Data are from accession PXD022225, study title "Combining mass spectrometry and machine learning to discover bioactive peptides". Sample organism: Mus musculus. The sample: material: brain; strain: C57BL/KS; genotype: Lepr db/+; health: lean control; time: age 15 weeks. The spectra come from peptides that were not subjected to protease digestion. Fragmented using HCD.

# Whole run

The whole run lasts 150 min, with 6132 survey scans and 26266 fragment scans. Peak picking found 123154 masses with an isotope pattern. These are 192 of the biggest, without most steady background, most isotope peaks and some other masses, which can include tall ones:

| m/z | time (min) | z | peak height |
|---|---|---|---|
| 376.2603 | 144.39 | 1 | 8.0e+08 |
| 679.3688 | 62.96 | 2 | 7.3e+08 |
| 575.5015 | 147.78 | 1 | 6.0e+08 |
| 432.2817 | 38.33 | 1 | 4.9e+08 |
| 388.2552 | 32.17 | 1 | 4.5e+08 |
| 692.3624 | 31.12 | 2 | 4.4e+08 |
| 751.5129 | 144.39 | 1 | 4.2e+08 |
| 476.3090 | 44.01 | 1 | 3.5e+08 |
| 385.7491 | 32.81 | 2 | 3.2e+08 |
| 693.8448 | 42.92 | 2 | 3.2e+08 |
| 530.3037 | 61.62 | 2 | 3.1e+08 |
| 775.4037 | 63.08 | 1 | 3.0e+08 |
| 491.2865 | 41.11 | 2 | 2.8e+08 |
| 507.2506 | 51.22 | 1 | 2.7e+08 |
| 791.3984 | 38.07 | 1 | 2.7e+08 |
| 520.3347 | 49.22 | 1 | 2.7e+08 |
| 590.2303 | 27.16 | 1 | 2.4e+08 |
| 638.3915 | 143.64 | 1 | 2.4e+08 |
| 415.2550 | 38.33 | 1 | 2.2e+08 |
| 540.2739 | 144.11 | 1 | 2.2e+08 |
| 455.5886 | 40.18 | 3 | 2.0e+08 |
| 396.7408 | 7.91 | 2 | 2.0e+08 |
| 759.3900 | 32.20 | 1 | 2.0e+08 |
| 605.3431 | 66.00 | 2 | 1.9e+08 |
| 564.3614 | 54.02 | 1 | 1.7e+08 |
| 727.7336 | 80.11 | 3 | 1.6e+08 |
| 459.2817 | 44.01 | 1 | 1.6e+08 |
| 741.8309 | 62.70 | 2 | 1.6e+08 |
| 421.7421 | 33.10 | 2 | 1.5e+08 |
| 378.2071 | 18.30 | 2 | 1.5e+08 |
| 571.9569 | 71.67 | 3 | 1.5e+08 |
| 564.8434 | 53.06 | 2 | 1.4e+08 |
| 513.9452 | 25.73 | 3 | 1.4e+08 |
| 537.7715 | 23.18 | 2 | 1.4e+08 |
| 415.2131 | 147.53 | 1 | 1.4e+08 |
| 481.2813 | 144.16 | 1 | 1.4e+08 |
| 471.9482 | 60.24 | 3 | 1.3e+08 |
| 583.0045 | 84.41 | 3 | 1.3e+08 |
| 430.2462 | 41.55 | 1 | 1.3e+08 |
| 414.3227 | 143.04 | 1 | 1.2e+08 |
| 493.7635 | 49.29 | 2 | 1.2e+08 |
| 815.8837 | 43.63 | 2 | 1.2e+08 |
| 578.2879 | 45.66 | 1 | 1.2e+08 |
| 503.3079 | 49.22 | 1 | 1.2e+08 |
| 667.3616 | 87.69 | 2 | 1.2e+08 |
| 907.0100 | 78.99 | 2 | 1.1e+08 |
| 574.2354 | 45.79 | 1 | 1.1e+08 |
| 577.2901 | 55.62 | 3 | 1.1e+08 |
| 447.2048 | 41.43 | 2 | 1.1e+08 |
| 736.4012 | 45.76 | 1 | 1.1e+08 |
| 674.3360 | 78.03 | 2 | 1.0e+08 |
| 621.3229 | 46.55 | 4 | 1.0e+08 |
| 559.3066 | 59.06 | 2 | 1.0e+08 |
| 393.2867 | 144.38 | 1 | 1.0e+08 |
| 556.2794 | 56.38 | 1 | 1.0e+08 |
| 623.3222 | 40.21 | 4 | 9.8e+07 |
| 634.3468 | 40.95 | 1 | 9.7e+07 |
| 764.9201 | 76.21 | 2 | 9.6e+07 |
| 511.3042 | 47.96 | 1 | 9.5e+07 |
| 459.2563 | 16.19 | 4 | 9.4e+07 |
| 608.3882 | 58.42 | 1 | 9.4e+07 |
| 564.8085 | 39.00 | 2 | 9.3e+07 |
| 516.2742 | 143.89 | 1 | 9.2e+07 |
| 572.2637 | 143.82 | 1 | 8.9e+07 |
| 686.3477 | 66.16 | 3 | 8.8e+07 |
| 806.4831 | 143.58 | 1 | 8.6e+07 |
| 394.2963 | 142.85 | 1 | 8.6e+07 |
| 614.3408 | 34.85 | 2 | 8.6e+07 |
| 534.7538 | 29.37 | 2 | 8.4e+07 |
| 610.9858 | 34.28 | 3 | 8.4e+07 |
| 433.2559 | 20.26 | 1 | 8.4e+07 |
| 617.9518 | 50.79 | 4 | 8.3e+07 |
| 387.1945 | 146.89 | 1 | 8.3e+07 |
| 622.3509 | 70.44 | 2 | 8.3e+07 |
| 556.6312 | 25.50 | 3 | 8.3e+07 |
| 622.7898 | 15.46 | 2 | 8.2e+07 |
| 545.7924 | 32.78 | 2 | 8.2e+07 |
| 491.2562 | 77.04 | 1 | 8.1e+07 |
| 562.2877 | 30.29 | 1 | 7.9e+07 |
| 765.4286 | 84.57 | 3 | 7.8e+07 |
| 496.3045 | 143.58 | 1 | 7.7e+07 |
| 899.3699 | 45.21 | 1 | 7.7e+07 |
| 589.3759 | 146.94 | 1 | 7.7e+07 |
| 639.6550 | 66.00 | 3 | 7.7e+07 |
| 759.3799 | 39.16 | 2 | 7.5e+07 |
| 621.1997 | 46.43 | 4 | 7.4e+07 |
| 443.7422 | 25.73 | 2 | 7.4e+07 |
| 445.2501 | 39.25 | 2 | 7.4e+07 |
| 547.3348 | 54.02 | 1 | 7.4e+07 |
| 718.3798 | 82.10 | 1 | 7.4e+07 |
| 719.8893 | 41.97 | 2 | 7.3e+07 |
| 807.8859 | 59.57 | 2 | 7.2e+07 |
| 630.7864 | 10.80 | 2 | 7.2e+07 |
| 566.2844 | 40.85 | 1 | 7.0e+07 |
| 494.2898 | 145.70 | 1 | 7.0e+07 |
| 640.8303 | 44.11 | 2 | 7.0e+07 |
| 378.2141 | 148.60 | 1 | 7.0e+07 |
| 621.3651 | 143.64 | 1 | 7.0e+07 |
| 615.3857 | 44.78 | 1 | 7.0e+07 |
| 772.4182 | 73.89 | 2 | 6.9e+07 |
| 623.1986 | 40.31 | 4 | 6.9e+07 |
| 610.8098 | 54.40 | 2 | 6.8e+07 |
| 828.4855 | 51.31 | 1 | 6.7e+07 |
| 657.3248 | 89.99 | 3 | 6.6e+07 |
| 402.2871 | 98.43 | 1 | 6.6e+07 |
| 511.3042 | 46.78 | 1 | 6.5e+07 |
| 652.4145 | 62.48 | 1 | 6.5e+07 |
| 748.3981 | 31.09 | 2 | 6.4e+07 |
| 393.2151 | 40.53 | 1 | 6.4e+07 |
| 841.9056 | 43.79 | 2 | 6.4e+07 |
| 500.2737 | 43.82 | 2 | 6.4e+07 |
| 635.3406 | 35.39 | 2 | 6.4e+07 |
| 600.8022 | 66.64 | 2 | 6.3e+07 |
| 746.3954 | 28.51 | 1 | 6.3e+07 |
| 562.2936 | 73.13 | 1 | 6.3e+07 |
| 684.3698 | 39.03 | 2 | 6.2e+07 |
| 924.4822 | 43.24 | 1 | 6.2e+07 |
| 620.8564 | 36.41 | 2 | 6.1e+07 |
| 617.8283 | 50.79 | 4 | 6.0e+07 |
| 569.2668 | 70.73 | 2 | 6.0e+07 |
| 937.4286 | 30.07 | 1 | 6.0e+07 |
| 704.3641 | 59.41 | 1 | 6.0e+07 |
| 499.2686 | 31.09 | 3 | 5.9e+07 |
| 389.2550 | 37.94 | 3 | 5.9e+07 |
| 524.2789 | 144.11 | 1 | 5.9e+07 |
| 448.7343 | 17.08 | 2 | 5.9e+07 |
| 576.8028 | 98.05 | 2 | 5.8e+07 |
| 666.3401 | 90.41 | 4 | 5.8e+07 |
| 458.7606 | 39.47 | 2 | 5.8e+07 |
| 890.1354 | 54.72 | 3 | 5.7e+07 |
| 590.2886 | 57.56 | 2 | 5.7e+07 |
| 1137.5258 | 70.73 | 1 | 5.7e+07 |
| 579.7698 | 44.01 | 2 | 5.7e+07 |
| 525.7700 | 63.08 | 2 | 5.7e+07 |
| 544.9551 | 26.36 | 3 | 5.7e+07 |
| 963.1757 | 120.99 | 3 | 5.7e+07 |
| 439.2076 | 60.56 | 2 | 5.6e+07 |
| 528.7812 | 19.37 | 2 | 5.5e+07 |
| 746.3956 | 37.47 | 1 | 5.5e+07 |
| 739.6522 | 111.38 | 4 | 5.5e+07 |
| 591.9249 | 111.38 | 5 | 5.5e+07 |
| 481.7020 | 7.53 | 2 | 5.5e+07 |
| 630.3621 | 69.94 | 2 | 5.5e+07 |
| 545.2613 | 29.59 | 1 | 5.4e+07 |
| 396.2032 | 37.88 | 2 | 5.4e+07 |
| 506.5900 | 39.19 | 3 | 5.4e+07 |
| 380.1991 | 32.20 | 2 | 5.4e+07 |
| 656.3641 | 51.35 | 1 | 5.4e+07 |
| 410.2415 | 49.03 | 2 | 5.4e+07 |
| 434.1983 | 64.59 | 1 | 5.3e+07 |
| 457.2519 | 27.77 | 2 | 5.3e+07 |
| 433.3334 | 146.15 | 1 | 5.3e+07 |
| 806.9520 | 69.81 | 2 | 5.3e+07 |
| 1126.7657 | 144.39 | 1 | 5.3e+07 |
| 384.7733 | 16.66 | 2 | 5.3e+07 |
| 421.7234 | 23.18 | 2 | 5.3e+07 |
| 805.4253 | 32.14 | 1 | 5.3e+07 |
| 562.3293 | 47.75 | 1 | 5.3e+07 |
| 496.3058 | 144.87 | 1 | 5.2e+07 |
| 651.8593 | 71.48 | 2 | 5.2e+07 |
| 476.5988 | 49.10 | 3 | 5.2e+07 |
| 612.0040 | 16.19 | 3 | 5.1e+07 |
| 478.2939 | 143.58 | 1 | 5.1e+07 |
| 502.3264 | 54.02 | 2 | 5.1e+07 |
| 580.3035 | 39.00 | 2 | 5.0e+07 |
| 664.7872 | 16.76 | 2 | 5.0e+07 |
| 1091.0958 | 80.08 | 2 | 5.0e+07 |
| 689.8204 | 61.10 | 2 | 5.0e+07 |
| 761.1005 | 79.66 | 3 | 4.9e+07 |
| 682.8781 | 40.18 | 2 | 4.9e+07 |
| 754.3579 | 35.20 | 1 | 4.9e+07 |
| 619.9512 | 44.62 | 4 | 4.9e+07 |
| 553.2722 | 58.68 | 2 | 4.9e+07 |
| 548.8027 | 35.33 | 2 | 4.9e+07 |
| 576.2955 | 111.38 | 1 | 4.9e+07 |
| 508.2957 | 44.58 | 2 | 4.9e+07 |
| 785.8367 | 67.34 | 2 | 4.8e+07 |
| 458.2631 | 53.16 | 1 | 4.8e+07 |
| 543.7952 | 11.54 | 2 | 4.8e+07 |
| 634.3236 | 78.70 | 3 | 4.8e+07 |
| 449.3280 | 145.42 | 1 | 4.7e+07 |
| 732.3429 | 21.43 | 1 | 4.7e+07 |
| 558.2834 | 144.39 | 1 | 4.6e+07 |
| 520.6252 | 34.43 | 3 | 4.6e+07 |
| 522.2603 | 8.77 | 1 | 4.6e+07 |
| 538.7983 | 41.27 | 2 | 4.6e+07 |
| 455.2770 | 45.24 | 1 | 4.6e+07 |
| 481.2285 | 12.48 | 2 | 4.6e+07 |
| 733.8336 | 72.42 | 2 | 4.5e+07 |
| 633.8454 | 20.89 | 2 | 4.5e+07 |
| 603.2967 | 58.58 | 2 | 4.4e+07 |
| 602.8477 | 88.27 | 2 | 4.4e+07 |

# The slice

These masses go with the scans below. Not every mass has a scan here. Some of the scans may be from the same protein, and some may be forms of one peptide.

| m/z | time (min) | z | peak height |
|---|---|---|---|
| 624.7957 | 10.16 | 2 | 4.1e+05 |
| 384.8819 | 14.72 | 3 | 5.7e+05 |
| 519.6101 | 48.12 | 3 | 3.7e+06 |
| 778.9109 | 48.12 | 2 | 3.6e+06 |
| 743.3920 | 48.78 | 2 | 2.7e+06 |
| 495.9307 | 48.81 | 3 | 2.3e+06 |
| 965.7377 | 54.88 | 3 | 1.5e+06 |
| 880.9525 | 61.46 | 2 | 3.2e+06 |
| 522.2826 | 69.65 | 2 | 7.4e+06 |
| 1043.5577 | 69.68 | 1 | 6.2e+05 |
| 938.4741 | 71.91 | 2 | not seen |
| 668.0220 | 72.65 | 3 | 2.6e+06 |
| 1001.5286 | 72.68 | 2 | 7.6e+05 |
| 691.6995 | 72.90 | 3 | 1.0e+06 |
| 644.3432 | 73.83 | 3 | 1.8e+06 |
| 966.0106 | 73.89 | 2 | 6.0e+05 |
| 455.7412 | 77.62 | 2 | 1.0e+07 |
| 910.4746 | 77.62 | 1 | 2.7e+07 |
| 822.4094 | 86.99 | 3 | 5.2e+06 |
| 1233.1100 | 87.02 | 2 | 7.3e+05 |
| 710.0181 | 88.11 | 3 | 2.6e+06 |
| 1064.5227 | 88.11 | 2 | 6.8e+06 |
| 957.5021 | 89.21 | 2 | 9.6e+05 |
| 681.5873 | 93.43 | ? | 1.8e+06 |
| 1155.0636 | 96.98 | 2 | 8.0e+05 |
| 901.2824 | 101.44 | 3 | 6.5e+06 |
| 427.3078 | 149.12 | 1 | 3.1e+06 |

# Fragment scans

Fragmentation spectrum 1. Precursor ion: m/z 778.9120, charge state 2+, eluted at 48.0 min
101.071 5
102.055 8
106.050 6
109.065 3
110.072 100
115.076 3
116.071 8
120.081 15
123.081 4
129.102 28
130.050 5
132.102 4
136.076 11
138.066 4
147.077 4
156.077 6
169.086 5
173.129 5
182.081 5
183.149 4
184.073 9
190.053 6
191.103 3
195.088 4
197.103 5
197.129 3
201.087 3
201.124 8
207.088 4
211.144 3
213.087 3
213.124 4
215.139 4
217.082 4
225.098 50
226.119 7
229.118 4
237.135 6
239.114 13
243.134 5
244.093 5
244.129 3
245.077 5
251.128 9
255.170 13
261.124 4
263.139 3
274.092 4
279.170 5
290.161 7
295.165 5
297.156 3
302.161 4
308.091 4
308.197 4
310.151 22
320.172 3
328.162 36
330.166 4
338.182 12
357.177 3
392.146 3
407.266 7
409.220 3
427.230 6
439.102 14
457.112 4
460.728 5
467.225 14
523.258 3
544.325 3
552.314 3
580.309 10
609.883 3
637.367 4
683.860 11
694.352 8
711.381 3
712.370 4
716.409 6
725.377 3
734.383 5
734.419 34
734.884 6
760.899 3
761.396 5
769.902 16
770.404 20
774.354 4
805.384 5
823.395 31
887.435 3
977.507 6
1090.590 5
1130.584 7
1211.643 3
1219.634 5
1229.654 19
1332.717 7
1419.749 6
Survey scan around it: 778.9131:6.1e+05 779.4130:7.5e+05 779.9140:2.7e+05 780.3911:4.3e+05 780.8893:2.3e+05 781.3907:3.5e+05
Shortlist:
1. HSIELNEPPLVHTA | 0.99
From: Proteasome subunit beta type-6 (Psmb6, Q60692)
Fragment ions: 102.055 is E immonium | 110.072 is H immonium | 173.129 is internal-SI-CO | 183.149 is internal-PL-CO | 191.103 is y2 | 197.103 is a2 | 201.124 is internal-SI | 207.088 is b2-H2O | 211.144 is internal-PL | 215.139 is internal-IE-CO | 225.098 is b2 | 237.135 is internal-VH | 239.114 is internal-HT | 243.134 is internal-IE | 244.093 is internal-NE | 308.197 is internal-PPL | 310.151 is y3-H2O | 320.172 is b3-H2O | 328.162 is y3 | 330.166 is internal-SIE | 338.182 is b3 | 357.177 is internal-ELN | 407.266 is internal-PPLV | 409.220 is y4-H2O | 427.230 is y4 | 460.728 is b8 2+ | 467.225 is b4 | 544.325 is internal-PPLVH | 552.314 is a5 | 580.309 is b5 | 637.367 is y6 | 683.860 is b12 2+ | 694.352 is b6 | 716.409 is y7-H2O | 725.377 is b13-H2O 2+ | 734.383 is b13 2+ | 734.419 is y7 | 734.884 is b13 2+ M+1 | 769.902 is precursor-H2O 2+ | 770.404 is precursor-H2O 2+ M+1 | 805.384 is b7-H2O | 823.395 is b7 | 977.507 is y9 | 1090.590 is y10 | 1130.584 is b10 | 1211.643 is b11-H2O | 1219.634 is y11 | 1229.654 is b11 | 1332.717 is y12 | 1419.749 is y13

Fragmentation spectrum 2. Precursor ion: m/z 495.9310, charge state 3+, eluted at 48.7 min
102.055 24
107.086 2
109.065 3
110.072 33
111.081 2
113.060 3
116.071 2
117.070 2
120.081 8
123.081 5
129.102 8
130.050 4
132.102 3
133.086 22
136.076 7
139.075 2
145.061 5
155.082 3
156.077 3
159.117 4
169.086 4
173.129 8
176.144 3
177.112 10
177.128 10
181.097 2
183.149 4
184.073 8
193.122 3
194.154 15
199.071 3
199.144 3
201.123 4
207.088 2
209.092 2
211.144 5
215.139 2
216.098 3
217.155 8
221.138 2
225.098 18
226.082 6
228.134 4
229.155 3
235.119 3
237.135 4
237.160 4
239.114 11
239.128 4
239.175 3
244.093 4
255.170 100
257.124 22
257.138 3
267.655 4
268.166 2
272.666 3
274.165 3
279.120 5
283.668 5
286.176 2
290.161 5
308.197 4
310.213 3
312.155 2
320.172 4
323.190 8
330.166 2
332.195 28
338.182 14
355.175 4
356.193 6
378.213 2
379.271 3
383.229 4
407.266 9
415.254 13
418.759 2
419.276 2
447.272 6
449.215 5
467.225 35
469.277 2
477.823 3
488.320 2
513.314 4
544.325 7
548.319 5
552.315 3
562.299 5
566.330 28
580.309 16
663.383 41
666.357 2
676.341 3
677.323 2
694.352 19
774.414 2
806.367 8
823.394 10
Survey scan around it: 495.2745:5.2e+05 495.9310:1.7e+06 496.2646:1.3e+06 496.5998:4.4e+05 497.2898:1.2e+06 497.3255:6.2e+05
Compared with scan 1, this peptide measures about 71.04 Da lighter. Shared peaks include scan 1's b2, b3, b4, b5, b6 and b7. Moved by the same mass: that scan's y3 to 257.124 (y2 here), y4 to 356.193 (y3 here), y6 to 566.330 (y5 here), y7 to 663.383 (y6 here).
Shortlist:
1. HSIELNEPPLVHT | 0.99
From: Proteasome subunit beta type-6 (Psmb6, Q60692)
Fragment ions: 102.055 is y1-H2O | 110.072 is H immonium | 173.129 is internal-SI-CO | 183.149 is internal-PL-CO | 201.123 is internal-SI | 207.088 is b2-H2O | 211.144 is internal-PL | 216.098 is internal-NE-CO | 225.098 is b2 | 226.082 is internal-NE-H2O | 228.134 is internal-LN | 237.135 is internal-VH | 239.114 is y2-H2O | 244.093 is internal-NE | 257.124 is y2 | 283.668 is y5 2+ | 308.197 is internal-PPL | 310.213 is internal-PLV | 312.155 is internal-SIE-H2O | 320.172 is b3-H2O | 323.190 is y6-H2O 2+ | 330.166 is internal-SIE | 332.195 is y6 2+ | 338.182 is b3 | 356.193 is y3 | 407.266 is internal-PPLV | 447.272 is internal-PLVH | 449.215 is b4-H2O | 467.225 is b4 | 469.277 is y4 | 544.325 is internal-PPLVH | 548.319 is y5-H2O | 552.315 is a5 | 562.299 is b5-H2O | 566.330 is y5 | 580.309 is b5 | 663.383 is y6 | 666.357 is a6 | 676.341 is b6-H2O | 677.323 is b6-NH3 | 694.352 is b6 | 774.414 is y7-H2O | 806.367 is b7-NH3 | 823.394 is b7

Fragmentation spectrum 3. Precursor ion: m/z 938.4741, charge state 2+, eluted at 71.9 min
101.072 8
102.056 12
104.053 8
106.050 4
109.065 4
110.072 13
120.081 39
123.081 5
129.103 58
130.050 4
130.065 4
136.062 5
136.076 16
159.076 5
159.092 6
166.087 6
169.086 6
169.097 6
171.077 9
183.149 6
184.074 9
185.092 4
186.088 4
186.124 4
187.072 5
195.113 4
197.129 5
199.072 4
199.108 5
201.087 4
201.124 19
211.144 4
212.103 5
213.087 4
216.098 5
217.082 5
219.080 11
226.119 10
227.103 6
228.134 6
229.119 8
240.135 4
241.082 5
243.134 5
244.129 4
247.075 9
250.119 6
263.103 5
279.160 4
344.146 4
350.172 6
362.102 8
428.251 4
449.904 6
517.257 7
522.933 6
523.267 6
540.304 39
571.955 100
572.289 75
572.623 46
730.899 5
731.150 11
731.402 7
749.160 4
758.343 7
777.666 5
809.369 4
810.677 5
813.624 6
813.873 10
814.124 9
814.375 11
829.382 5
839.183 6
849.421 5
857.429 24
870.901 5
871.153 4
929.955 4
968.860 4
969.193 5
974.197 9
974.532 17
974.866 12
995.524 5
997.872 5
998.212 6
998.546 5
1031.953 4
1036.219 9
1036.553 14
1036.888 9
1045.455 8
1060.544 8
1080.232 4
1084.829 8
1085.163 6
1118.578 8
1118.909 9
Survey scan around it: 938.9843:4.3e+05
Shortlist: unknown

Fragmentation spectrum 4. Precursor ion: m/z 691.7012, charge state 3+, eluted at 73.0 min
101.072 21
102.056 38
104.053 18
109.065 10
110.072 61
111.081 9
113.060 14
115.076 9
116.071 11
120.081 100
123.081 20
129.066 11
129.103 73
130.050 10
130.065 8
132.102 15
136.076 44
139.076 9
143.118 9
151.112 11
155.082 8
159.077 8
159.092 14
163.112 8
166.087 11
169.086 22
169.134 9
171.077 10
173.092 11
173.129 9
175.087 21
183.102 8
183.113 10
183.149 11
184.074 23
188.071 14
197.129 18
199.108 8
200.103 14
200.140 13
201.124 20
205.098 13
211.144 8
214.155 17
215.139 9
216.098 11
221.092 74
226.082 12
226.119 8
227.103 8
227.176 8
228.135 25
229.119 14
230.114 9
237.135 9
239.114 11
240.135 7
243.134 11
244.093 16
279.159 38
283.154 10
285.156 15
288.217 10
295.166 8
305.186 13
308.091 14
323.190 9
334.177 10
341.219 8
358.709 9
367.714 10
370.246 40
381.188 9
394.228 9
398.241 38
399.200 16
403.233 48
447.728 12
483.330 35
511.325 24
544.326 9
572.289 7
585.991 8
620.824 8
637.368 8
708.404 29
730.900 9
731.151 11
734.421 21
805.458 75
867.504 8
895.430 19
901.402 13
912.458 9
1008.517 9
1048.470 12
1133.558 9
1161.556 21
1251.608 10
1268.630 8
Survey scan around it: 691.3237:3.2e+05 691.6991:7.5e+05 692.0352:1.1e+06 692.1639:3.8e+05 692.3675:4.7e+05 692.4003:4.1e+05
Shortlist:
1. QLGFHSIELNEPPLVHTAA | 0.60
2. none of these | 0.40
From: Proteasome subunit beta type-6 (Psmb6, Q60692), if the peptide is right
Fragment ions: 101.072 is a1 | 102.056 is E immonium | 110.072 is H immonium | 120.081 is F immonium | 200.103 is y4 2+ | 214.155 is a2 | 381.188 is y4-H2O | 394.228 is y8-H2O 2+ | 399.200 is y4 | 403.233 is y8 2+ | 447.728 is b8-H2O 2+ | 544.326 is internal-PPLVH | 708.404 is y7 | 805.458 is y8 | 895.430 is b8-NH3 | 912.458 is b8 | 1008.517 is b9-NH3 | 1251.608 is b11-NH3 | 1268.630 is b11

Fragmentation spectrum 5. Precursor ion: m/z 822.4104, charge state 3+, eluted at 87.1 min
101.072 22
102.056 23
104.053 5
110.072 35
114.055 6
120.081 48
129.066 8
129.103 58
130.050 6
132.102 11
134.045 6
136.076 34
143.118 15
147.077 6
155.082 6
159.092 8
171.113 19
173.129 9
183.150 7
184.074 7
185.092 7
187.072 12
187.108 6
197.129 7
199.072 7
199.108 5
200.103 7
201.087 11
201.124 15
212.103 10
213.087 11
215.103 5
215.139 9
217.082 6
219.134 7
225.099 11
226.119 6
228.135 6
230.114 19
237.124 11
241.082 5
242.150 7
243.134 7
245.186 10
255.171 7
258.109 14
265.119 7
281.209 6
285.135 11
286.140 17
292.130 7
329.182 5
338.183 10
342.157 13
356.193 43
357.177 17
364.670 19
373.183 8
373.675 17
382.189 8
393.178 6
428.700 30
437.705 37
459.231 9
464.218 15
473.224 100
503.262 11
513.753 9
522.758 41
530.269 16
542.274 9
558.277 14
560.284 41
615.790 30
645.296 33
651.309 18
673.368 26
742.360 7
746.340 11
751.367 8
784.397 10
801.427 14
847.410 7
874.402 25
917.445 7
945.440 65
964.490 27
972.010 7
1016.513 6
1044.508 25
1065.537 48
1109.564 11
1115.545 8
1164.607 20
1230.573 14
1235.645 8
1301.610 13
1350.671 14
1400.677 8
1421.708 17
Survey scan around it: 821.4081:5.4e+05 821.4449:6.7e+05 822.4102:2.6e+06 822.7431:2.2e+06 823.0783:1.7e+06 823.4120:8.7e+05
Shortlist:
1. RSGSAADTQAVADAVTYQLGFHSI | 0.99
From: Proteasome subunit beta type-6 (Psmb6, Q60692)
Fragment ions: 101.072 is Q immonium | 110.072 is H immonium | 120.081 is F immonium | 132.102 is y1 | 136.076 is Y immonium | 143.118 is internal-AV-CO | 171.113 is internal-AV | 187.072 is internal-AD | 199.072 is internal-DT-H2O | 200.103 is internal-QA | 201.124 is y2-H2O | 212.103 is internal-TQ-H2O | 217.082 is internal-DT | 219.134 is y2 | 225.099 is internal-HS | 230.114 is internal-TQ | 237.124 is internal-TY-CO | 242.150 is internal-QL | 258.109 is internal-AAD | 265.119 is internal-TY | 285.135 is internal-FH | 286.140 is internal-VAD | 292.130 is internal-YQ | 338.183 is y3-H2O | 342.157 is internal-GFH | 356.193 is y3 | 357.177 is internal-AVAD | 364.670 is b8-H2O 2+ | 373.675 is b8 2+ | 393.178 is internal-TYQ | 428.700 is b9-H2O 2+ | 437.705 is b9 2+ | 459.231 is b5 | 464.218 is b10-H2O 2+ | 473.224 is b10 2+ | 503.262 is y4 | 513.753 is b11-H2O 2+ | 522.758 is b11 2+ | 530.269 is b6 | 542.274 is y5-H2O | 558.277 is b12 2+ | 560.284 is y5 | 615.790 is b13 2+ | 645.296 is b7 | 651.309 is b14 2+ | 673.368 is y6 | 742.360 is b16-H2O 2+ | 746.340 is b8 | 751.367 is b16 2+ | 784.397 is y7-NH3 | 801.427 is y7 | 874.402 is b9 | 917.445 is a10 | 945.440 is b10 | 964.490 is y8 | 1016.513 is a11 | 1044.508 is b11 | 1065.537 is y9 | 1115.545 is b12 | 1164.607 is y10 | 1230.573 is b13 | 1235.645 is y11 | 1301.610 is b14 | 1350.671 is y12 | 1400.677 is b15 | 1421.708 is y13

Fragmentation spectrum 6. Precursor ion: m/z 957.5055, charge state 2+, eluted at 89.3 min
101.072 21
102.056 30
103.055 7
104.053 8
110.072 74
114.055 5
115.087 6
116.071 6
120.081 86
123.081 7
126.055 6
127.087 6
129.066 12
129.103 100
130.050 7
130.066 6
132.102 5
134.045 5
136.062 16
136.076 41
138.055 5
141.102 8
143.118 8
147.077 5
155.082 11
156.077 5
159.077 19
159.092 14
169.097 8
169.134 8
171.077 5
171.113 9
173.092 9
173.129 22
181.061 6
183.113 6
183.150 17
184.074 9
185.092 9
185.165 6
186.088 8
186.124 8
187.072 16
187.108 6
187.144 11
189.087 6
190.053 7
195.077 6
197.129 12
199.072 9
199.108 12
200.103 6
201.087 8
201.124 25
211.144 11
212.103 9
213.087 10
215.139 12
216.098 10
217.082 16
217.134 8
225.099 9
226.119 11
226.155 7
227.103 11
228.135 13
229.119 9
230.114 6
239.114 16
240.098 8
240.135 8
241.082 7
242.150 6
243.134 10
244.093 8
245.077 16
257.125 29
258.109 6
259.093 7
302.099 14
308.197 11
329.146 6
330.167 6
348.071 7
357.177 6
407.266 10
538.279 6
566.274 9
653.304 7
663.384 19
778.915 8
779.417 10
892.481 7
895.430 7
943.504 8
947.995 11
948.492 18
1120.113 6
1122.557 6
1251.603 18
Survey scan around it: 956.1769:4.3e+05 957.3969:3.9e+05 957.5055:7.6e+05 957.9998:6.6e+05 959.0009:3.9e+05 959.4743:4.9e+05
Against scan 2, this peptide measures about 428.23 Da heavier. Shared peaks include scan 2's y2 and y6. Moved by the same mass: scan 2's b4 to 895.430 (b8 here), b6 to 1122.557 (b10 here), b7 to 1251.603 (b11 here).
Shortlist:
1. [Gln->pyro-Glu]-QLGFHSIELNEPPLVHT | 0.90
From: Proteasome subunit beta type-6 (Psmb6, Q60692)
Fragment ions: 101.072 is Q immonium | 102.056 is y1-H2O | 110.072 is H immonium | 120.081 is F immonium | 197.129 is a2 | 239.114 is y2-H2O | 257.125 is y2 | 308.197 is internal-PPL | 330.167 is internal-SIE | 357.177 is internal-ELN | 407.266 is internal-PPLV | 538.279 is a5 | 566.274 is b5 | 653.304 is b6 | 663.384 is y6 | 895.430 is b8 | 948.492 is precursor-H2O 2+ | 1122.557 is b10 | 1251.603 is b11

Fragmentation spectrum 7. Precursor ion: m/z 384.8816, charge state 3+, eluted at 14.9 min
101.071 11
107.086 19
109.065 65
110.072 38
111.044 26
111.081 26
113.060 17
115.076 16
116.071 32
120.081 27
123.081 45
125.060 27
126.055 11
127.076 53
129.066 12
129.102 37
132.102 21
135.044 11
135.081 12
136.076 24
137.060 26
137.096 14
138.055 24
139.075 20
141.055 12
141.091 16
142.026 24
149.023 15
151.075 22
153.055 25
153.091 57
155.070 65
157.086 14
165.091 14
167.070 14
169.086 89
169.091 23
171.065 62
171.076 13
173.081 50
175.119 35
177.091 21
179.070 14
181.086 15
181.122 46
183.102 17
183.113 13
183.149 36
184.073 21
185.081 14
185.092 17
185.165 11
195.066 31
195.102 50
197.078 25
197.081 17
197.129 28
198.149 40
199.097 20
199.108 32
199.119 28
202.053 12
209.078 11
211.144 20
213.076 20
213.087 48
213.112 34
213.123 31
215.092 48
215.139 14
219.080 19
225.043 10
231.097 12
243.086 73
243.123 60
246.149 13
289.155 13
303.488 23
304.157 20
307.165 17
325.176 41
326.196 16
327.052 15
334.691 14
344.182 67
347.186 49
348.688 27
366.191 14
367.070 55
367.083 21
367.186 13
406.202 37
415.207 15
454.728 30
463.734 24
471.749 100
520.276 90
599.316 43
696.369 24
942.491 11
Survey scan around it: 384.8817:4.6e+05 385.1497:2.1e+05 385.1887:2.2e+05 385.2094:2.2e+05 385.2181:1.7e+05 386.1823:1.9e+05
Shortlist: unidentified

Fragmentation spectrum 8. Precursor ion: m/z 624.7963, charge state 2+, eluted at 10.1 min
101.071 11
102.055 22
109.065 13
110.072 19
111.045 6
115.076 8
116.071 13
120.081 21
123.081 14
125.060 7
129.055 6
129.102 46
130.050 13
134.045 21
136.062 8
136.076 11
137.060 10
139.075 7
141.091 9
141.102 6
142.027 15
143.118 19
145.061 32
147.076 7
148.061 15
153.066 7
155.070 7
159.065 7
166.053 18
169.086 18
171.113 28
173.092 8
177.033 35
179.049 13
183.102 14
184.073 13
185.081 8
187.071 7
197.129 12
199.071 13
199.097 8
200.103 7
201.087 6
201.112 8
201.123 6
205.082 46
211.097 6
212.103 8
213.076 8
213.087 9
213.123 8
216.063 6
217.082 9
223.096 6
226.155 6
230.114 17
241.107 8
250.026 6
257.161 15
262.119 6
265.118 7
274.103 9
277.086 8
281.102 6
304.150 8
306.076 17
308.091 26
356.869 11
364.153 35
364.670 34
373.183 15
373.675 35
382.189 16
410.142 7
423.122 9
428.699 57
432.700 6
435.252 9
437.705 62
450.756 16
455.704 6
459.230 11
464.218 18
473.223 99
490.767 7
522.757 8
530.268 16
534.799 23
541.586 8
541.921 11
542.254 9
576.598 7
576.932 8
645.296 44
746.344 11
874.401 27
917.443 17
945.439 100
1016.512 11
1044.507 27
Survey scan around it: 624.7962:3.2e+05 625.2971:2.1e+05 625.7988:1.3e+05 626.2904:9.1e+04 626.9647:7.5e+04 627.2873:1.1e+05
Relative to scan 5, this peptide measures about 1216.63 Da lighter. The peaks in common include scan 5's b8, b8 2+, b9, b9 2+, b10, b10 2+, b11 and b11 2+. Shifted by that mass: scan 5's y12 to 134.045 (y1 here), y13 to 205.082 (y2 here).
Shortlist:
1. RSGSAADTQAVAD | 0.99
From: Proteasome subunit beta type-6 (Psmb6, Q60692)
Fragment ions: 101.071 is Q immonium | 134.045 is y1 | 187.071 is y2-H2O | 205.082 is y2 | 212.103 is internal-SAA-H2O | 230.114 is internal-SAA | 304.150 is y3 | 364.670 is b8-H2O 2+ | 373.675 is b8 2+ | 428.699 is b9-H2O 2+ | 437.705 is b9 2+ | 459.230 is b5 | 464.218 is b10-H2O 2+ | 473.223 is b10 2+ | 522.757 is b11 2+ | 530.268 is b6 | 645.296 is b7 | 746.344 is b8 | 874.401 is b9 | 917.443 is a10 | 945.439 is b10 | 1016.512 is a11 | 1044.507 is b11

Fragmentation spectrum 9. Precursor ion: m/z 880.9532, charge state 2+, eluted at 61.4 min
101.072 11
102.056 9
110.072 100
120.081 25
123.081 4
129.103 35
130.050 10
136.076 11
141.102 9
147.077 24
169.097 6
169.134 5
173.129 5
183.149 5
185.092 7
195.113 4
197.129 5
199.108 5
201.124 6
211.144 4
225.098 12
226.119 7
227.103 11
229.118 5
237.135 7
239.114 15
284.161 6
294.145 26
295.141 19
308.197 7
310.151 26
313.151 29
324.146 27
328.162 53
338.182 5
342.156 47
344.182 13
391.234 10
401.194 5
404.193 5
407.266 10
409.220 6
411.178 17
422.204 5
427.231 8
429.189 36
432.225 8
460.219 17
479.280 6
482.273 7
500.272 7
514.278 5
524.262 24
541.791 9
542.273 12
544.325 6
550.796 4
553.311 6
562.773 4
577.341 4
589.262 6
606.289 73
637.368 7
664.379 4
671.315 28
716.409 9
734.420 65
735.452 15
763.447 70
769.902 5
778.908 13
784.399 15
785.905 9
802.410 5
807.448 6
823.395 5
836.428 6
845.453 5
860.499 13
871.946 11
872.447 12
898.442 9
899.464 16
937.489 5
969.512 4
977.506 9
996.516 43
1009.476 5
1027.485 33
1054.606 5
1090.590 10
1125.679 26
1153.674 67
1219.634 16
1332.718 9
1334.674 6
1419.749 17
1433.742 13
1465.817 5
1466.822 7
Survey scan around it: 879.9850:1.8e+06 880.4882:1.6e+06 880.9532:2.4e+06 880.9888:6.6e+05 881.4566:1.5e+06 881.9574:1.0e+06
Compared with scan 1, this peptide measures about 204.08 Da heavier. The peaks in common include scan 1's y4, y6, y7, y9, y10, y11, y12 and y13. Moved by the same mass: that scan's b2 to 429.189 (b4 here), b3 to 542.273 (b5 here), b4 to 671.315 (b6 here), b5 to 784.399 (b7 here), b6 to 898.442 (b8 here).
Shortlist:
1. GFHSIELNEPPLVHTA | 0.99
From: Proteasome subunit beta type-6 (Psmb6, Q60692)
Fragment ions: 102.056 is E immonium | 110.072 is H immonium | 120.081 is F immonium | 173.129 is internal-SI-CO | 183.149 is internal-PL-CO | 195.113 is internal-PP | 199.108 is internal-EP-CO | 201.124 is internal-SI | 211.144 is internal-PL | 225.098 is internal-HS | 227.103 is internal-EP | 237.135 is internal-VH | 239.114 is internal-HT | 308.197 is internal-PPL | 310.151 is y3-H2O | 324.146 is b3-H2O | 328.162 is y3 | 338.182 is internal-HSI | 342.156 is b3 | 401.194 is a4 | 407.266 is internal-PPLV | 409.220 is y4-H2O | 411.178 is b4-H2O | 427.231 is y4 | 429.189 is b4 | 514.278 is a5 | 524.262 is b5-H2O | 542.273 is b5 | 544.325 is internal-PPLVH | 562.773 is b10 2+ | 637.368 is y6 | 671.315 is b6 | 716.409 is y7-H2O | 734.420 is y7 | 769.902 is y14-H2O 2+ | 778.908 is y14 2+ | 784.399 is b7 | 785.905 is b14 2+ | 836.428 is b15 2+ | 845.453 is y8-H2O | 871.946 is precursor-H2O 2+ | 872.447 is precursor-NH3 2+ | 898.442 is b8 | 977.506 is y9 | 1009.476 is b9-H2O | 1027.485 is b9 | 1090.590 is y10 | 1219.634 is y11 | 1332.718 is y12 | 1334.674 is b12 | 1419.749 is y13 | 1433.742 is b13
Probably co-isolated: VPERAPLPPPVPSQFQ/2 at m/z 879.98, with 147.077 is y1 | 197.129 is b2 | 294.145 is y2 | 422.204 is y3 | 482.273 is b4 | 553.311 is b5 | 606.289 is y5 | 763.447 is b7 | 802.410 is y7 | 860.499 is b8 | 899.464 is y8 | 996.516 is y9 | 1054.606 is b10 | 1153.674 is b11 | 1465.817 is b14

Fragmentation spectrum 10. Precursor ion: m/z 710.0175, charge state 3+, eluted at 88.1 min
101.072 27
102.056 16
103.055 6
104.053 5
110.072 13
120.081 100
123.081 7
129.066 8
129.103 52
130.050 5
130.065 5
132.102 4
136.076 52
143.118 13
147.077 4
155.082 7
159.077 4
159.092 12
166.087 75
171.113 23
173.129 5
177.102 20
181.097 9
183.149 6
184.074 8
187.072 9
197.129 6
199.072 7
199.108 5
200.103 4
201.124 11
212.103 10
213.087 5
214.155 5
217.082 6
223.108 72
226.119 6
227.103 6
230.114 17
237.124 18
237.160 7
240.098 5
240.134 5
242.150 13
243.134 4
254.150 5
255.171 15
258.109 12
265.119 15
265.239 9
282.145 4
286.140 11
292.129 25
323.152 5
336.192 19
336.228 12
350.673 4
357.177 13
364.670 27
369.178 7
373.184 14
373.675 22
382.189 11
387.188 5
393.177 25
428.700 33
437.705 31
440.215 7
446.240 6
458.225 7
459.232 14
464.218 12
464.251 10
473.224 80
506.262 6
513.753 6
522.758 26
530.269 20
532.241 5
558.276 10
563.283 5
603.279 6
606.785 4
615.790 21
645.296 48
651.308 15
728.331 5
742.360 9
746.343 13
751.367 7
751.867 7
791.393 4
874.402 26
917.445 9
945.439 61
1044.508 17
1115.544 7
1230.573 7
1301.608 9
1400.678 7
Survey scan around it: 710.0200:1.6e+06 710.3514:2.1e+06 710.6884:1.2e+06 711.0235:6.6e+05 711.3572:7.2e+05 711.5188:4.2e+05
Compared with scan 5, this peptide measures about 337.18 Da lighter. Shared peaks include scan 5's b12, b12 2+, b13, b13 2+, b14, b14 2+, b15 and b16 2+. Moved by the same mass: scan 5's y4 to 166.087 (y1 here), y5 to 223.108 (y2 here), y6 to 336.192 (y3 here), y7 to 464.251 (y4 here).
Shortlist:
1. RSGSAADTQAVADAVTYQLGF | 0.99
From: Proteasome subunit beta type-6 (Psmb6, Q60692)
Fragment ions: 101.072 is Q immonium | 120.081 is F immonium | 136.076 is Y immonium | 143.118 is internal-AV-CO | 159.077 is internal-SA | 166.087 is y1 | 171.113 is internal-AV | 173.129 is internal-VT-CO | 187.072 is internal-AD | 199.072 is internal-DT-H2O | 200.103 is internal-QA | 201.124 is internal-VT | 212.103 is internal-TQ-H2O | 214.155 is internal-QL-CO | 217.082 is internal-DT | 223.108 is y2 | 230.114 is internal-TQ | 237.124 is internal-TY-CO | 242.150 is internal-QL | 258.109 is internal-AAD | 265.119 is internal-TY | 286.140 is internal-VAD | 292.129 is internal-YQ | 323.152 is b7 2+ | 336.192 is y3 | 357.177 is internal-AVAD | 364.670 is b8-H2O 2+ | 373.675 is b8 2+ | 387.188 is internal-DAVT | 393.177 is internal-TYQ | 428.700 is b9-H2O 2+ | 437.705 is b9 2+ | 446.240 is y4-H2O | 459.232 is b5 | 464.218 is b10-H2O 2+ | 464.251 is y4 | 473.224 is b10 2+ | 506.262 is internal-TYQL | 513.753 is b11-H2O 2+ | 522.758 is b11 2+ | 530.269 is b6 | 558.276 is b12 2+ | 606.785 is b13-H2O 2+ | 615.790 is b13 2+ | 645.296 is b7 | 651.308 is b14 2+ | 728.331 is b8-H2O | 742.360 is b16-H2O 2+ | 746.343 is b8 | 751.367 is b16 2+ | 751.867 is b16 2+ M+1 | 874.402 is b9 | 917.445 is a10 | 945.439 is b10 | 1044.508 is b11 | 1115.544 is b12 | 1230.573 is b13 | 1301.608 is b14 | 1400.678 is b15

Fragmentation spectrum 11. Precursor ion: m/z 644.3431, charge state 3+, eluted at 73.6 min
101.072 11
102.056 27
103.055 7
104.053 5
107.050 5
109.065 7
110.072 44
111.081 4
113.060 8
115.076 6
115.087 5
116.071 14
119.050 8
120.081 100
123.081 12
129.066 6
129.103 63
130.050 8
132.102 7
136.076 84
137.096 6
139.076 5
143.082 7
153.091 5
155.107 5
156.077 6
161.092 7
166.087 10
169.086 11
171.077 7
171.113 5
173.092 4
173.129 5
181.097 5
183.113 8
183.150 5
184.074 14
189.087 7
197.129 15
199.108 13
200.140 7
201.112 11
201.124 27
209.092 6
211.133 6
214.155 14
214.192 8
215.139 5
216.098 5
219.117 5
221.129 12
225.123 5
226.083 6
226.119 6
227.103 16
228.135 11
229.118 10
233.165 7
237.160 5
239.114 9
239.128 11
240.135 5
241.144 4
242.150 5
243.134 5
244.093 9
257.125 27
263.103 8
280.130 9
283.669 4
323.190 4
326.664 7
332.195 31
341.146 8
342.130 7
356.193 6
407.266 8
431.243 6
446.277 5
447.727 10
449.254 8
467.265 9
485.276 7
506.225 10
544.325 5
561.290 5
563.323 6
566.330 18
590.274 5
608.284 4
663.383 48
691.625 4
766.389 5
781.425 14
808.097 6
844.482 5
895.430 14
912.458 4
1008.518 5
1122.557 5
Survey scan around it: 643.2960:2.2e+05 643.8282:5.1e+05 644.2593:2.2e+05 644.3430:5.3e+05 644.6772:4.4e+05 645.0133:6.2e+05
Against scan 6, this peptide measures about 17.01 Da heavier. Shared peaks include scan 6's y2 and y6. Moved by the same mass: scan 6's b8 to 912.458.
Shortlist:
1. QLGFHSIELNEPPLVHT | 0.90
From: Proteasome subunit beta type-6 (Psmb6, Q60692)
Fragment ions: 101.072 is a1 | 102.056 is y1-H2O | 110.072 is H immonium | 120.081 is F immonium | 129.066 is y2 2+ | 214.155 is a2 | 225.123 is b2-NH3 | 239.114 is y2-H2O | 242.150 is b2 | 257.125 is y2 | 283.669 is y5 2+ | 323.190 is y6-H2O 2+ | 326.664 is b6-H2O 2+ | 332.195 is y6 2+ | 341.146 is internal-NEP | 356.193 is y3 | 407.266 is internal-PPLV | 447.727 is b8-H2O 2+ | 544.325 is internal-PPLVH | 561.290 is b10-H2O 2+ | 566.330 is y5 | 663.383 is y6 | 766.389 is b7-NH3 | 895.430 is b8-NH3 | 912.458 is b8 | 1008.518 is b9-NH3 | 1122.557 is b10-NH3

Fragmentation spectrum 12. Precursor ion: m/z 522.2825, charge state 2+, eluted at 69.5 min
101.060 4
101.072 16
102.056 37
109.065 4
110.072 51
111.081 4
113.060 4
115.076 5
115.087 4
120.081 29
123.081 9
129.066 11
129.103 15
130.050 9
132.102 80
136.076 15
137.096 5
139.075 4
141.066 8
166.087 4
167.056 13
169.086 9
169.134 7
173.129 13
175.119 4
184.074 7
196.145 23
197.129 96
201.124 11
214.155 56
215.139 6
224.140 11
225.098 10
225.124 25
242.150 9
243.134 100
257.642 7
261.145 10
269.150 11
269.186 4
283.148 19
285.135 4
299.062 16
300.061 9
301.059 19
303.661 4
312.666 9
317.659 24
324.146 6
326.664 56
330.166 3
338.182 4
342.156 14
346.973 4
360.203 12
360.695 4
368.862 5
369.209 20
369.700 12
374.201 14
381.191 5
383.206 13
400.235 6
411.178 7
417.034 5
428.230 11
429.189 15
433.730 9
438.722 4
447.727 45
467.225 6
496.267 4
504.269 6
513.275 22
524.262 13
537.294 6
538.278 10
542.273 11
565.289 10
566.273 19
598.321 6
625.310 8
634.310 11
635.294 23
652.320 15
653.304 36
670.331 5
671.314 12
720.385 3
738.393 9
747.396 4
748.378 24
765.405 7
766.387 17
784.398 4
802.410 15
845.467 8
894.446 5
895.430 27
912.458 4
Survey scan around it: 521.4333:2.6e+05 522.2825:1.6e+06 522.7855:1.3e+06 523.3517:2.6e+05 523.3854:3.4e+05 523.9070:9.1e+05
Shortlist:
1. QLGFHSIEL | 0.90
From: Proteasome subunit beta type-6 (Psmb6, Q60692)
Fragment ions: 101.072 is a1 | 102.056 is E immonium | 110.072 is H immonium | 120.081 is F immonium | 132.102 is y1 | 173.129 is internal-SI-CO | 201.124 is internal-SI | 214.155 is a2 | 224.140 is b2-H2O | 225.098 is internal-HS | 225.124 is b2-NH3 | 242.150 is b2 | 243.134 is y2-H2O | 261.145 is y2 | 283.148 is b5-H2O 2+ | 285.135 is internal-FH | 326.664 is b6-H2O 2+ | 330.166 is internal-SIE | 338.182 is internal-HSI | 342.156 is internal-GFH | 383.206 is b7-H2O 2+ | 428.230 is b4-H2O | 429.189 is internal-GFHS | 447.727 is b8-H2O 2+ | 467.225 is internal-HSIE | 513.275 is precursor-H2O 2+ | 565.289 is b5-H2O | 566.273 is b5-NH3 | 598.321 is y5 | 652.320 is b6-H2O | 653.304 is b6-NH3 | 670.331 is b6 | 765.405 is b7-H2O | 766.387 is b7-NH3 | 784.398 is y7-H2O | 802.410 is y7 | 894.446 is b8-H2O | 895.430 is b8-NH3 | 912.458 is b8

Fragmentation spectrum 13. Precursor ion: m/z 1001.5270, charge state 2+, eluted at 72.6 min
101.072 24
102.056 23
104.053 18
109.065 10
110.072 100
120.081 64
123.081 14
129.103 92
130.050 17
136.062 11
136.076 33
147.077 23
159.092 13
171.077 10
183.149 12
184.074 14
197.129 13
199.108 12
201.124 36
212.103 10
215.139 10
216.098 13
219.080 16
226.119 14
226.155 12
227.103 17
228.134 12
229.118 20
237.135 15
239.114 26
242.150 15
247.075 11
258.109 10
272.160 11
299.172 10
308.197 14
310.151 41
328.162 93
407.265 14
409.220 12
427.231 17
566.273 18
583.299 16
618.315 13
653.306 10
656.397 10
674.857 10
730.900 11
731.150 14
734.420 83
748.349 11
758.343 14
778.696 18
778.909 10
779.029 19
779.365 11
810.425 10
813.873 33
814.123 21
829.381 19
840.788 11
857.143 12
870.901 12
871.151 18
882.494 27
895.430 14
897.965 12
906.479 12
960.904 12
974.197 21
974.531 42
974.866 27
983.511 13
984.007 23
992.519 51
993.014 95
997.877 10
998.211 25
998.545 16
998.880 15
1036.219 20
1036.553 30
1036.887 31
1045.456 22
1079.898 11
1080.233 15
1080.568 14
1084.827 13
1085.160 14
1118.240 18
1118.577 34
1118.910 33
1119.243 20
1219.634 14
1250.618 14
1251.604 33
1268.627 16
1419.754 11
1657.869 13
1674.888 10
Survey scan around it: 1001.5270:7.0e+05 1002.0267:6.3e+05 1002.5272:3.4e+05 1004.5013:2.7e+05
Relative to scan 11, this peptide measures about 71.03 Da heavier. Recurring here: scan 11's b2. Moved by the same mass: that scan's y2 to 328.162 (y3 here), y3 to 427.231 (y4 here), y6 to 734.420 (y7 here).
Shortlist:
1. QLGFHSIELNEPPLVHTA | 0.99
From: Proteasome subunit beta type-6 (Psmb6, Q60692)
Fragment ions: 101.072 is a1 | 102.056 is E immonium | 110.072 is H immonium | 120.081 is F immonium | 242.150 is b2 | 299.172 is b3 | 308.197 is internal-PPL | 310.151 is y3-H2O | 328.162 is y3 | 407.265 is internal-PPLV | 409.220 is y4-H2O | 427.231 is y4 | 566.273 is b5-NH3 | 583.299 is b5 | 653.306 is b6-NH3 | 734.420 is y7 | 778.909 is y14 2+ | 895.430 is b8-NH3 | 897.965 is b16-NH3 2+ | 906.479 is b16 2+ | 992.519 is precursor-H2O 2+ | 993.014 is precursor-NH3 2+ | 1219.634 is y11 | 1250.618 is b11-H2O | 1251.604 is b11-NH3 | 1268.627 is b11 | 1419.754 is y13 | 1657.869 is b15-NH3 | 1674.888 is b15

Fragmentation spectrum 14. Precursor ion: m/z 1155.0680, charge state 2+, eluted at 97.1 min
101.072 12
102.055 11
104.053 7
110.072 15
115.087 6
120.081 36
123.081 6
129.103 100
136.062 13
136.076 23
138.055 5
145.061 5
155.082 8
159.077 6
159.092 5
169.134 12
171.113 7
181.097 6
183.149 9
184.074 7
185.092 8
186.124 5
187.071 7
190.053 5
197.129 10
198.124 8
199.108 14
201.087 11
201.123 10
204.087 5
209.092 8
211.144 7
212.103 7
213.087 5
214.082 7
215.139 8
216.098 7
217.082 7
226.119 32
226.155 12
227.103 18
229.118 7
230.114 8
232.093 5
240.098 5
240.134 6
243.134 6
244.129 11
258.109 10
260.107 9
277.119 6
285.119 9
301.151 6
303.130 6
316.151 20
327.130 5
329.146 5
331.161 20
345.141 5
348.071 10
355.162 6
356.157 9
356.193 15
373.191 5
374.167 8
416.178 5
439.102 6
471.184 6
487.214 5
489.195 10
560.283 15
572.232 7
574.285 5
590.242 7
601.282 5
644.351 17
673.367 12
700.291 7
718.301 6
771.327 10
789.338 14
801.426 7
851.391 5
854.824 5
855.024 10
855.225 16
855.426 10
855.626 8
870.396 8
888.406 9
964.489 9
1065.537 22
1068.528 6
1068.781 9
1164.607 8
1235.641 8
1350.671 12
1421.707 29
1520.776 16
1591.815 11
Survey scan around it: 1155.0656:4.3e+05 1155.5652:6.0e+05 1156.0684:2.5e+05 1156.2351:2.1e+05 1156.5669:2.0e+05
Relative to scan 5, the neutral mass is about 156.09 Da lighter. The peaks in common include that scan's y6, y7, y8, y9, y10, y11, y12 and y13. Moved by the same mass: scan 5's b8 to 590.242 (b7 here), b9 to 718.301 (b8 here), b10 to 789.338 (b9 here), b11 to 888.406 (b10 here).
Shortlist:
1. SGSAADTQAVADAVTYQLGFHSI | 0.90
From: Proteasome subunit beta type-6 (Psmb6, Q60692)
Fragment ions: 101.072 is Q immonium | 110.072 is H immonium | 120.081 is F immonium | 136.076 is Y immonium | 145.061 is b2 | 201.123 is y2-H2O | 212.103 is internal-SAA-H2O | 214.082 is b3-H2O | 216.098 is internal-GSA | 230.114 is internal-SAA | 232.093 is b3 | 258.109 is internal-AAD | 285.119 is b4-H2O | 301.151 is internal-TQA | 303.130 is b4 | 327.130 is internal-DTQ-H2O | 345.141 is internal-DTQ | 356.157 is b5-H2O | 356.193 is y3 | 374.167 is b5 | 416.178 is internal-ADTQ | 471.184 is b6-H2O | 489.195 is b6 | 560.283 is y5 | 572.232 is b7-H2O | 590.242 is b7 | 673.367 is y6 | 700.291 is b8-H2O | 718.301 is b8 | 771.327 is b9-H2O | 789.338 is b9 | 801.426 is y7 | 870.396 is b10-H2O | 888.406 is b10 | 964.489 is y8 | 1065.537 is y9 | 1164.607 is y10 | 1235.641 is y11 | 1350.671 is y12 | 1421.707 is y13 | 1520.776 is y14 | 1591.815 is y15

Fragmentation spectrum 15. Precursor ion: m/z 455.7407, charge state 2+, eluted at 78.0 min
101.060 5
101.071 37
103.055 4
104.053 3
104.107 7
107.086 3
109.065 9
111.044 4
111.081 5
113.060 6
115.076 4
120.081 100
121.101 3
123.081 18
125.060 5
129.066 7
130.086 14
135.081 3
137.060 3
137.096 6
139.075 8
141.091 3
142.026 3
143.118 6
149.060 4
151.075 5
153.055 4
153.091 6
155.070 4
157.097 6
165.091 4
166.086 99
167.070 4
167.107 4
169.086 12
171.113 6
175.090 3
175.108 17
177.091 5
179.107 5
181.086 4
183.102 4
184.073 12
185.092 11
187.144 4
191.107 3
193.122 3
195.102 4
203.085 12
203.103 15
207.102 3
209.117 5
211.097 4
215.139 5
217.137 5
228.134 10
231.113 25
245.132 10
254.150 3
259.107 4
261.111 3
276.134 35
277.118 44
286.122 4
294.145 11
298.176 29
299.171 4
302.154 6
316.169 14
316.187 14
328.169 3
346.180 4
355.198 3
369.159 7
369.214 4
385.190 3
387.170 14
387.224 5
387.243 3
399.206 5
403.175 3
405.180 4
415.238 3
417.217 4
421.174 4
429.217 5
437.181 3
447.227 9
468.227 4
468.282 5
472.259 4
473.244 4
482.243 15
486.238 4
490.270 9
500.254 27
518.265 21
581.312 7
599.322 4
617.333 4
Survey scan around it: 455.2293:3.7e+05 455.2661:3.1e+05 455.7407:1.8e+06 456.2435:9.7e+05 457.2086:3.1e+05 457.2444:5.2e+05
Shortlist:
1. TTIMAVQF | 0.95
From: Proteasome subunit beta type-6 (Psmb6, Q60692)
Fragment ions: 101.071 is Q immonium | 104.053 is M immonium | 120.081 is F immonium | 143.118 is internal-AV-CO | 166.086 is y1 | 171.113 is internal-AV | 175.090 is internal-MA-CO | 175.108 is a2 | 185.092 is b2-H2O | 187.144 is internal-TI-CO | 203.085 is internal-MA | 203.103 is b2 | 215.139 is internal-TI | 217.137 is internal-IM-CO | 228.134 is internal-VQ | 245.132 is internal-IM | 276.134 is y2-H2O | 277.118 is y2-NH3 | 294.145 is y2 | 298.176 is b3-H2O | 299.171 is internal-AVQ | 302.154 is internal-MAV | 316.169 is internal-IMA | 316.187 is b3 | 328.169 is internal-TIM-H2O | 346.180 is internal-TIM | 415.238 is internal-IMAV | 417.217 is internal-TIMA | 429.217 is b4-H2O | 447.227 is b4 | 490.270 is a5 | 500.254 is b5-H2O | 518.265 is b5 | 599.322 is b6-H2O | 617.333 is b6

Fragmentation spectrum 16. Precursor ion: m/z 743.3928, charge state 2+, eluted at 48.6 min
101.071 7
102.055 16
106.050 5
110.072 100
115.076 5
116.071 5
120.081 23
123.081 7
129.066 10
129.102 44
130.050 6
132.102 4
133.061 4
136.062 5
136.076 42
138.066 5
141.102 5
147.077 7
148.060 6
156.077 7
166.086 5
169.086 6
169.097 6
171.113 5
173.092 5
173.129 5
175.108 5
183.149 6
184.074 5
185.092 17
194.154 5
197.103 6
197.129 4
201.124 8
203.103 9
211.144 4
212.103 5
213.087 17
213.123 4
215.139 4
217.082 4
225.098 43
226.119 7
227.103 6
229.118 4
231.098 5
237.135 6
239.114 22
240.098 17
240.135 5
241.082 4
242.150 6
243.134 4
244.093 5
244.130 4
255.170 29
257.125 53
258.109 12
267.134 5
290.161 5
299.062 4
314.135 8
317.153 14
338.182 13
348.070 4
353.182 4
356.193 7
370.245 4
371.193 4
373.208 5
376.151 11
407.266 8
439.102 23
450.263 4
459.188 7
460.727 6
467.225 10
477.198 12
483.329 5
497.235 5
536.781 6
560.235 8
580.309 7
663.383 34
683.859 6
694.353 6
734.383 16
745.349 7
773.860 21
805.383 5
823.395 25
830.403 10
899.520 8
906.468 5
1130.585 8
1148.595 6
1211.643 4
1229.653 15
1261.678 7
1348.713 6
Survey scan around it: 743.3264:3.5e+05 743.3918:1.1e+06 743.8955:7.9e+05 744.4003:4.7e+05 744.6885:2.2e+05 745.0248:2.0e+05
The same neutral mass as scan 2, at another charge and at about the same time. Shared peaks include scan 2's b3, b4, b5, b6, b7, y2, y3 and y6.
Shortlist:
1. HSIELNEPPLVHT | 0.99
From: Proteasome subunit beta type-6 (Psmb6, Q60692)
Fragment ions: 102.055 is y1-H2O | 110.072 is H immonium | 173.129 is internal-SI-CO | 183.149 is internal-PL-CO | 197.103 is a2 | 201.124 is internal-SI | 211.144 is internal-PL | 215.139 is internal-IE-CO | 225.098 is b2 | 227.103 is internal-EP | 237.135 is internal-VH | 239.114 is y2-H2O | 243.134 is internal-IE | 244.093 is internal-NE | 257.125 is y2 | 338.182 is b3 | 356.193 is y3 | 407.266 is internal-PPLV | 460.727 is b8 2+ | 467.225 is b4 | 580.309 is b5 | 663.383 is y6 | 683.859 is b12 2+ | 694.353 is b6 | 734.383 is precursor-H2O 2+ | 805.383 is b7-H2O | 823.395 is b7 | 906.468 is y8 | 1130.585 is b10 | 1148.595 is y10 | 1211.643 is b11-H2O | 1229.653 is b11 | 1261.678 is y11 | 1348.713 is y12

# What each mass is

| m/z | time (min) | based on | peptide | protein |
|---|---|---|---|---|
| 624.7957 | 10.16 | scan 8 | RSGSAADTQAVAD | Psmb6 |
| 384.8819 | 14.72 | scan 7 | unlabelled | - |
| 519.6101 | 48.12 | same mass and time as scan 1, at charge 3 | HSIELNEPPLVHTA | Psmb6 |
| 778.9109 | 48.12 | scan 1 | HSIELNEPPLVHTA | Psmb6 |
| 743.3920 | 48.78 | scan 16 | HSIELNEPPLVHT | Psmb6 |
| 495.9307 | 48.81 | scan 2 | HSIELNEPPLVHT | Psmb6 |
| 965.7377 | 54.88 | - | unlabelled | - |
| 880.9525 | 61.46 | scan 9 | GFHSIELNEPPLVHTA | Psmb6 |
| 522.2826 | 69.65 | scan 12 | QLGFHSIEL | Psmb6 |
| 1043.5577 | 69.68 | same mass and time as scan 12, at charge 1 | QLGFHSIEL | Psmb6 |
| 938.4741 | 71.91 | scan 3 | unlabelled | - |
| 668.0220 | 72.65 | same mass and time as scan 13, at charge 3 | QLGFHSIELNEPPLVHTA | Psmb6 |
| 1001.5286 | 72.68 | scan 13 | QLGFHSIELNEPPLVHTA | Psmb6 |
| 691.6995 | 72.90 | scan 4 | QLGFHSIELNEPPLVHTAA (uncertain) | Psmb6, if the peptide is right |
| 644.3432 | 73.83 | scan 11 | QLGFHSIELNEPPLVHT | Psmb6 |
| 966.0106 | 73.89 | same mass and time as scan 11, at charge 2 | QLGFHSIELNEPPLVHT | Psmb6 |
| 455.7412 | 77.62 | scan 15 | TTIMAVQF | Psmb6 |
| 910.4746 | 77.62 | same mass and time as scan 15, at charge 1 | TTIMAVQF | Psmb6 |
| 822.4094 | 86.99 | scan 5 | RSGSAADTQAVADAVTYQLGFHSI | Psmb6 |
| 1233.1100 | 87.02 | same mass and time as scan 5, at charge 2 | RSGSAADTQAVADAVTYQLGFHSI | Psmb6 |
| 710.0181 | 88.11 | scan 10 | RSGSAADTQAVADAVTYQLGF | Psmb6 |
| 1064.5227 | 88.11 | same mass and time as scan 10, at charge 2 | RSGSAADTQAVADAVTYQLGF | Psmb6 |
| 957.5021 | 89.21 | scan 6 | [Gln->pyro-Glu]-QLGFHSIELNEPPLVHT | Psmb6 |
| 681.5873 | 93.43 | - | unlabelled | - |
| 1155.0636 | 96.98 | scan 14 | SGSAADTQAVADAVTYQLGFHSI | Psmb6 |
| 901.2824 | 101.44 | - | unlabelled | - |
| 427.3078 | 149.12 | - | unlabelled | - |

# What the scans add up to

- Scans 1, 2, 5, 6, 8, 9, 10, 11, 12, 13, 14, 15 and 16: 11 peptides of Proteasome subunit beta type-6 (Psmb6, Q60692). These scans cover residues 34-41 and 78-112 of its 238 residues. Scan 4 may belong here too.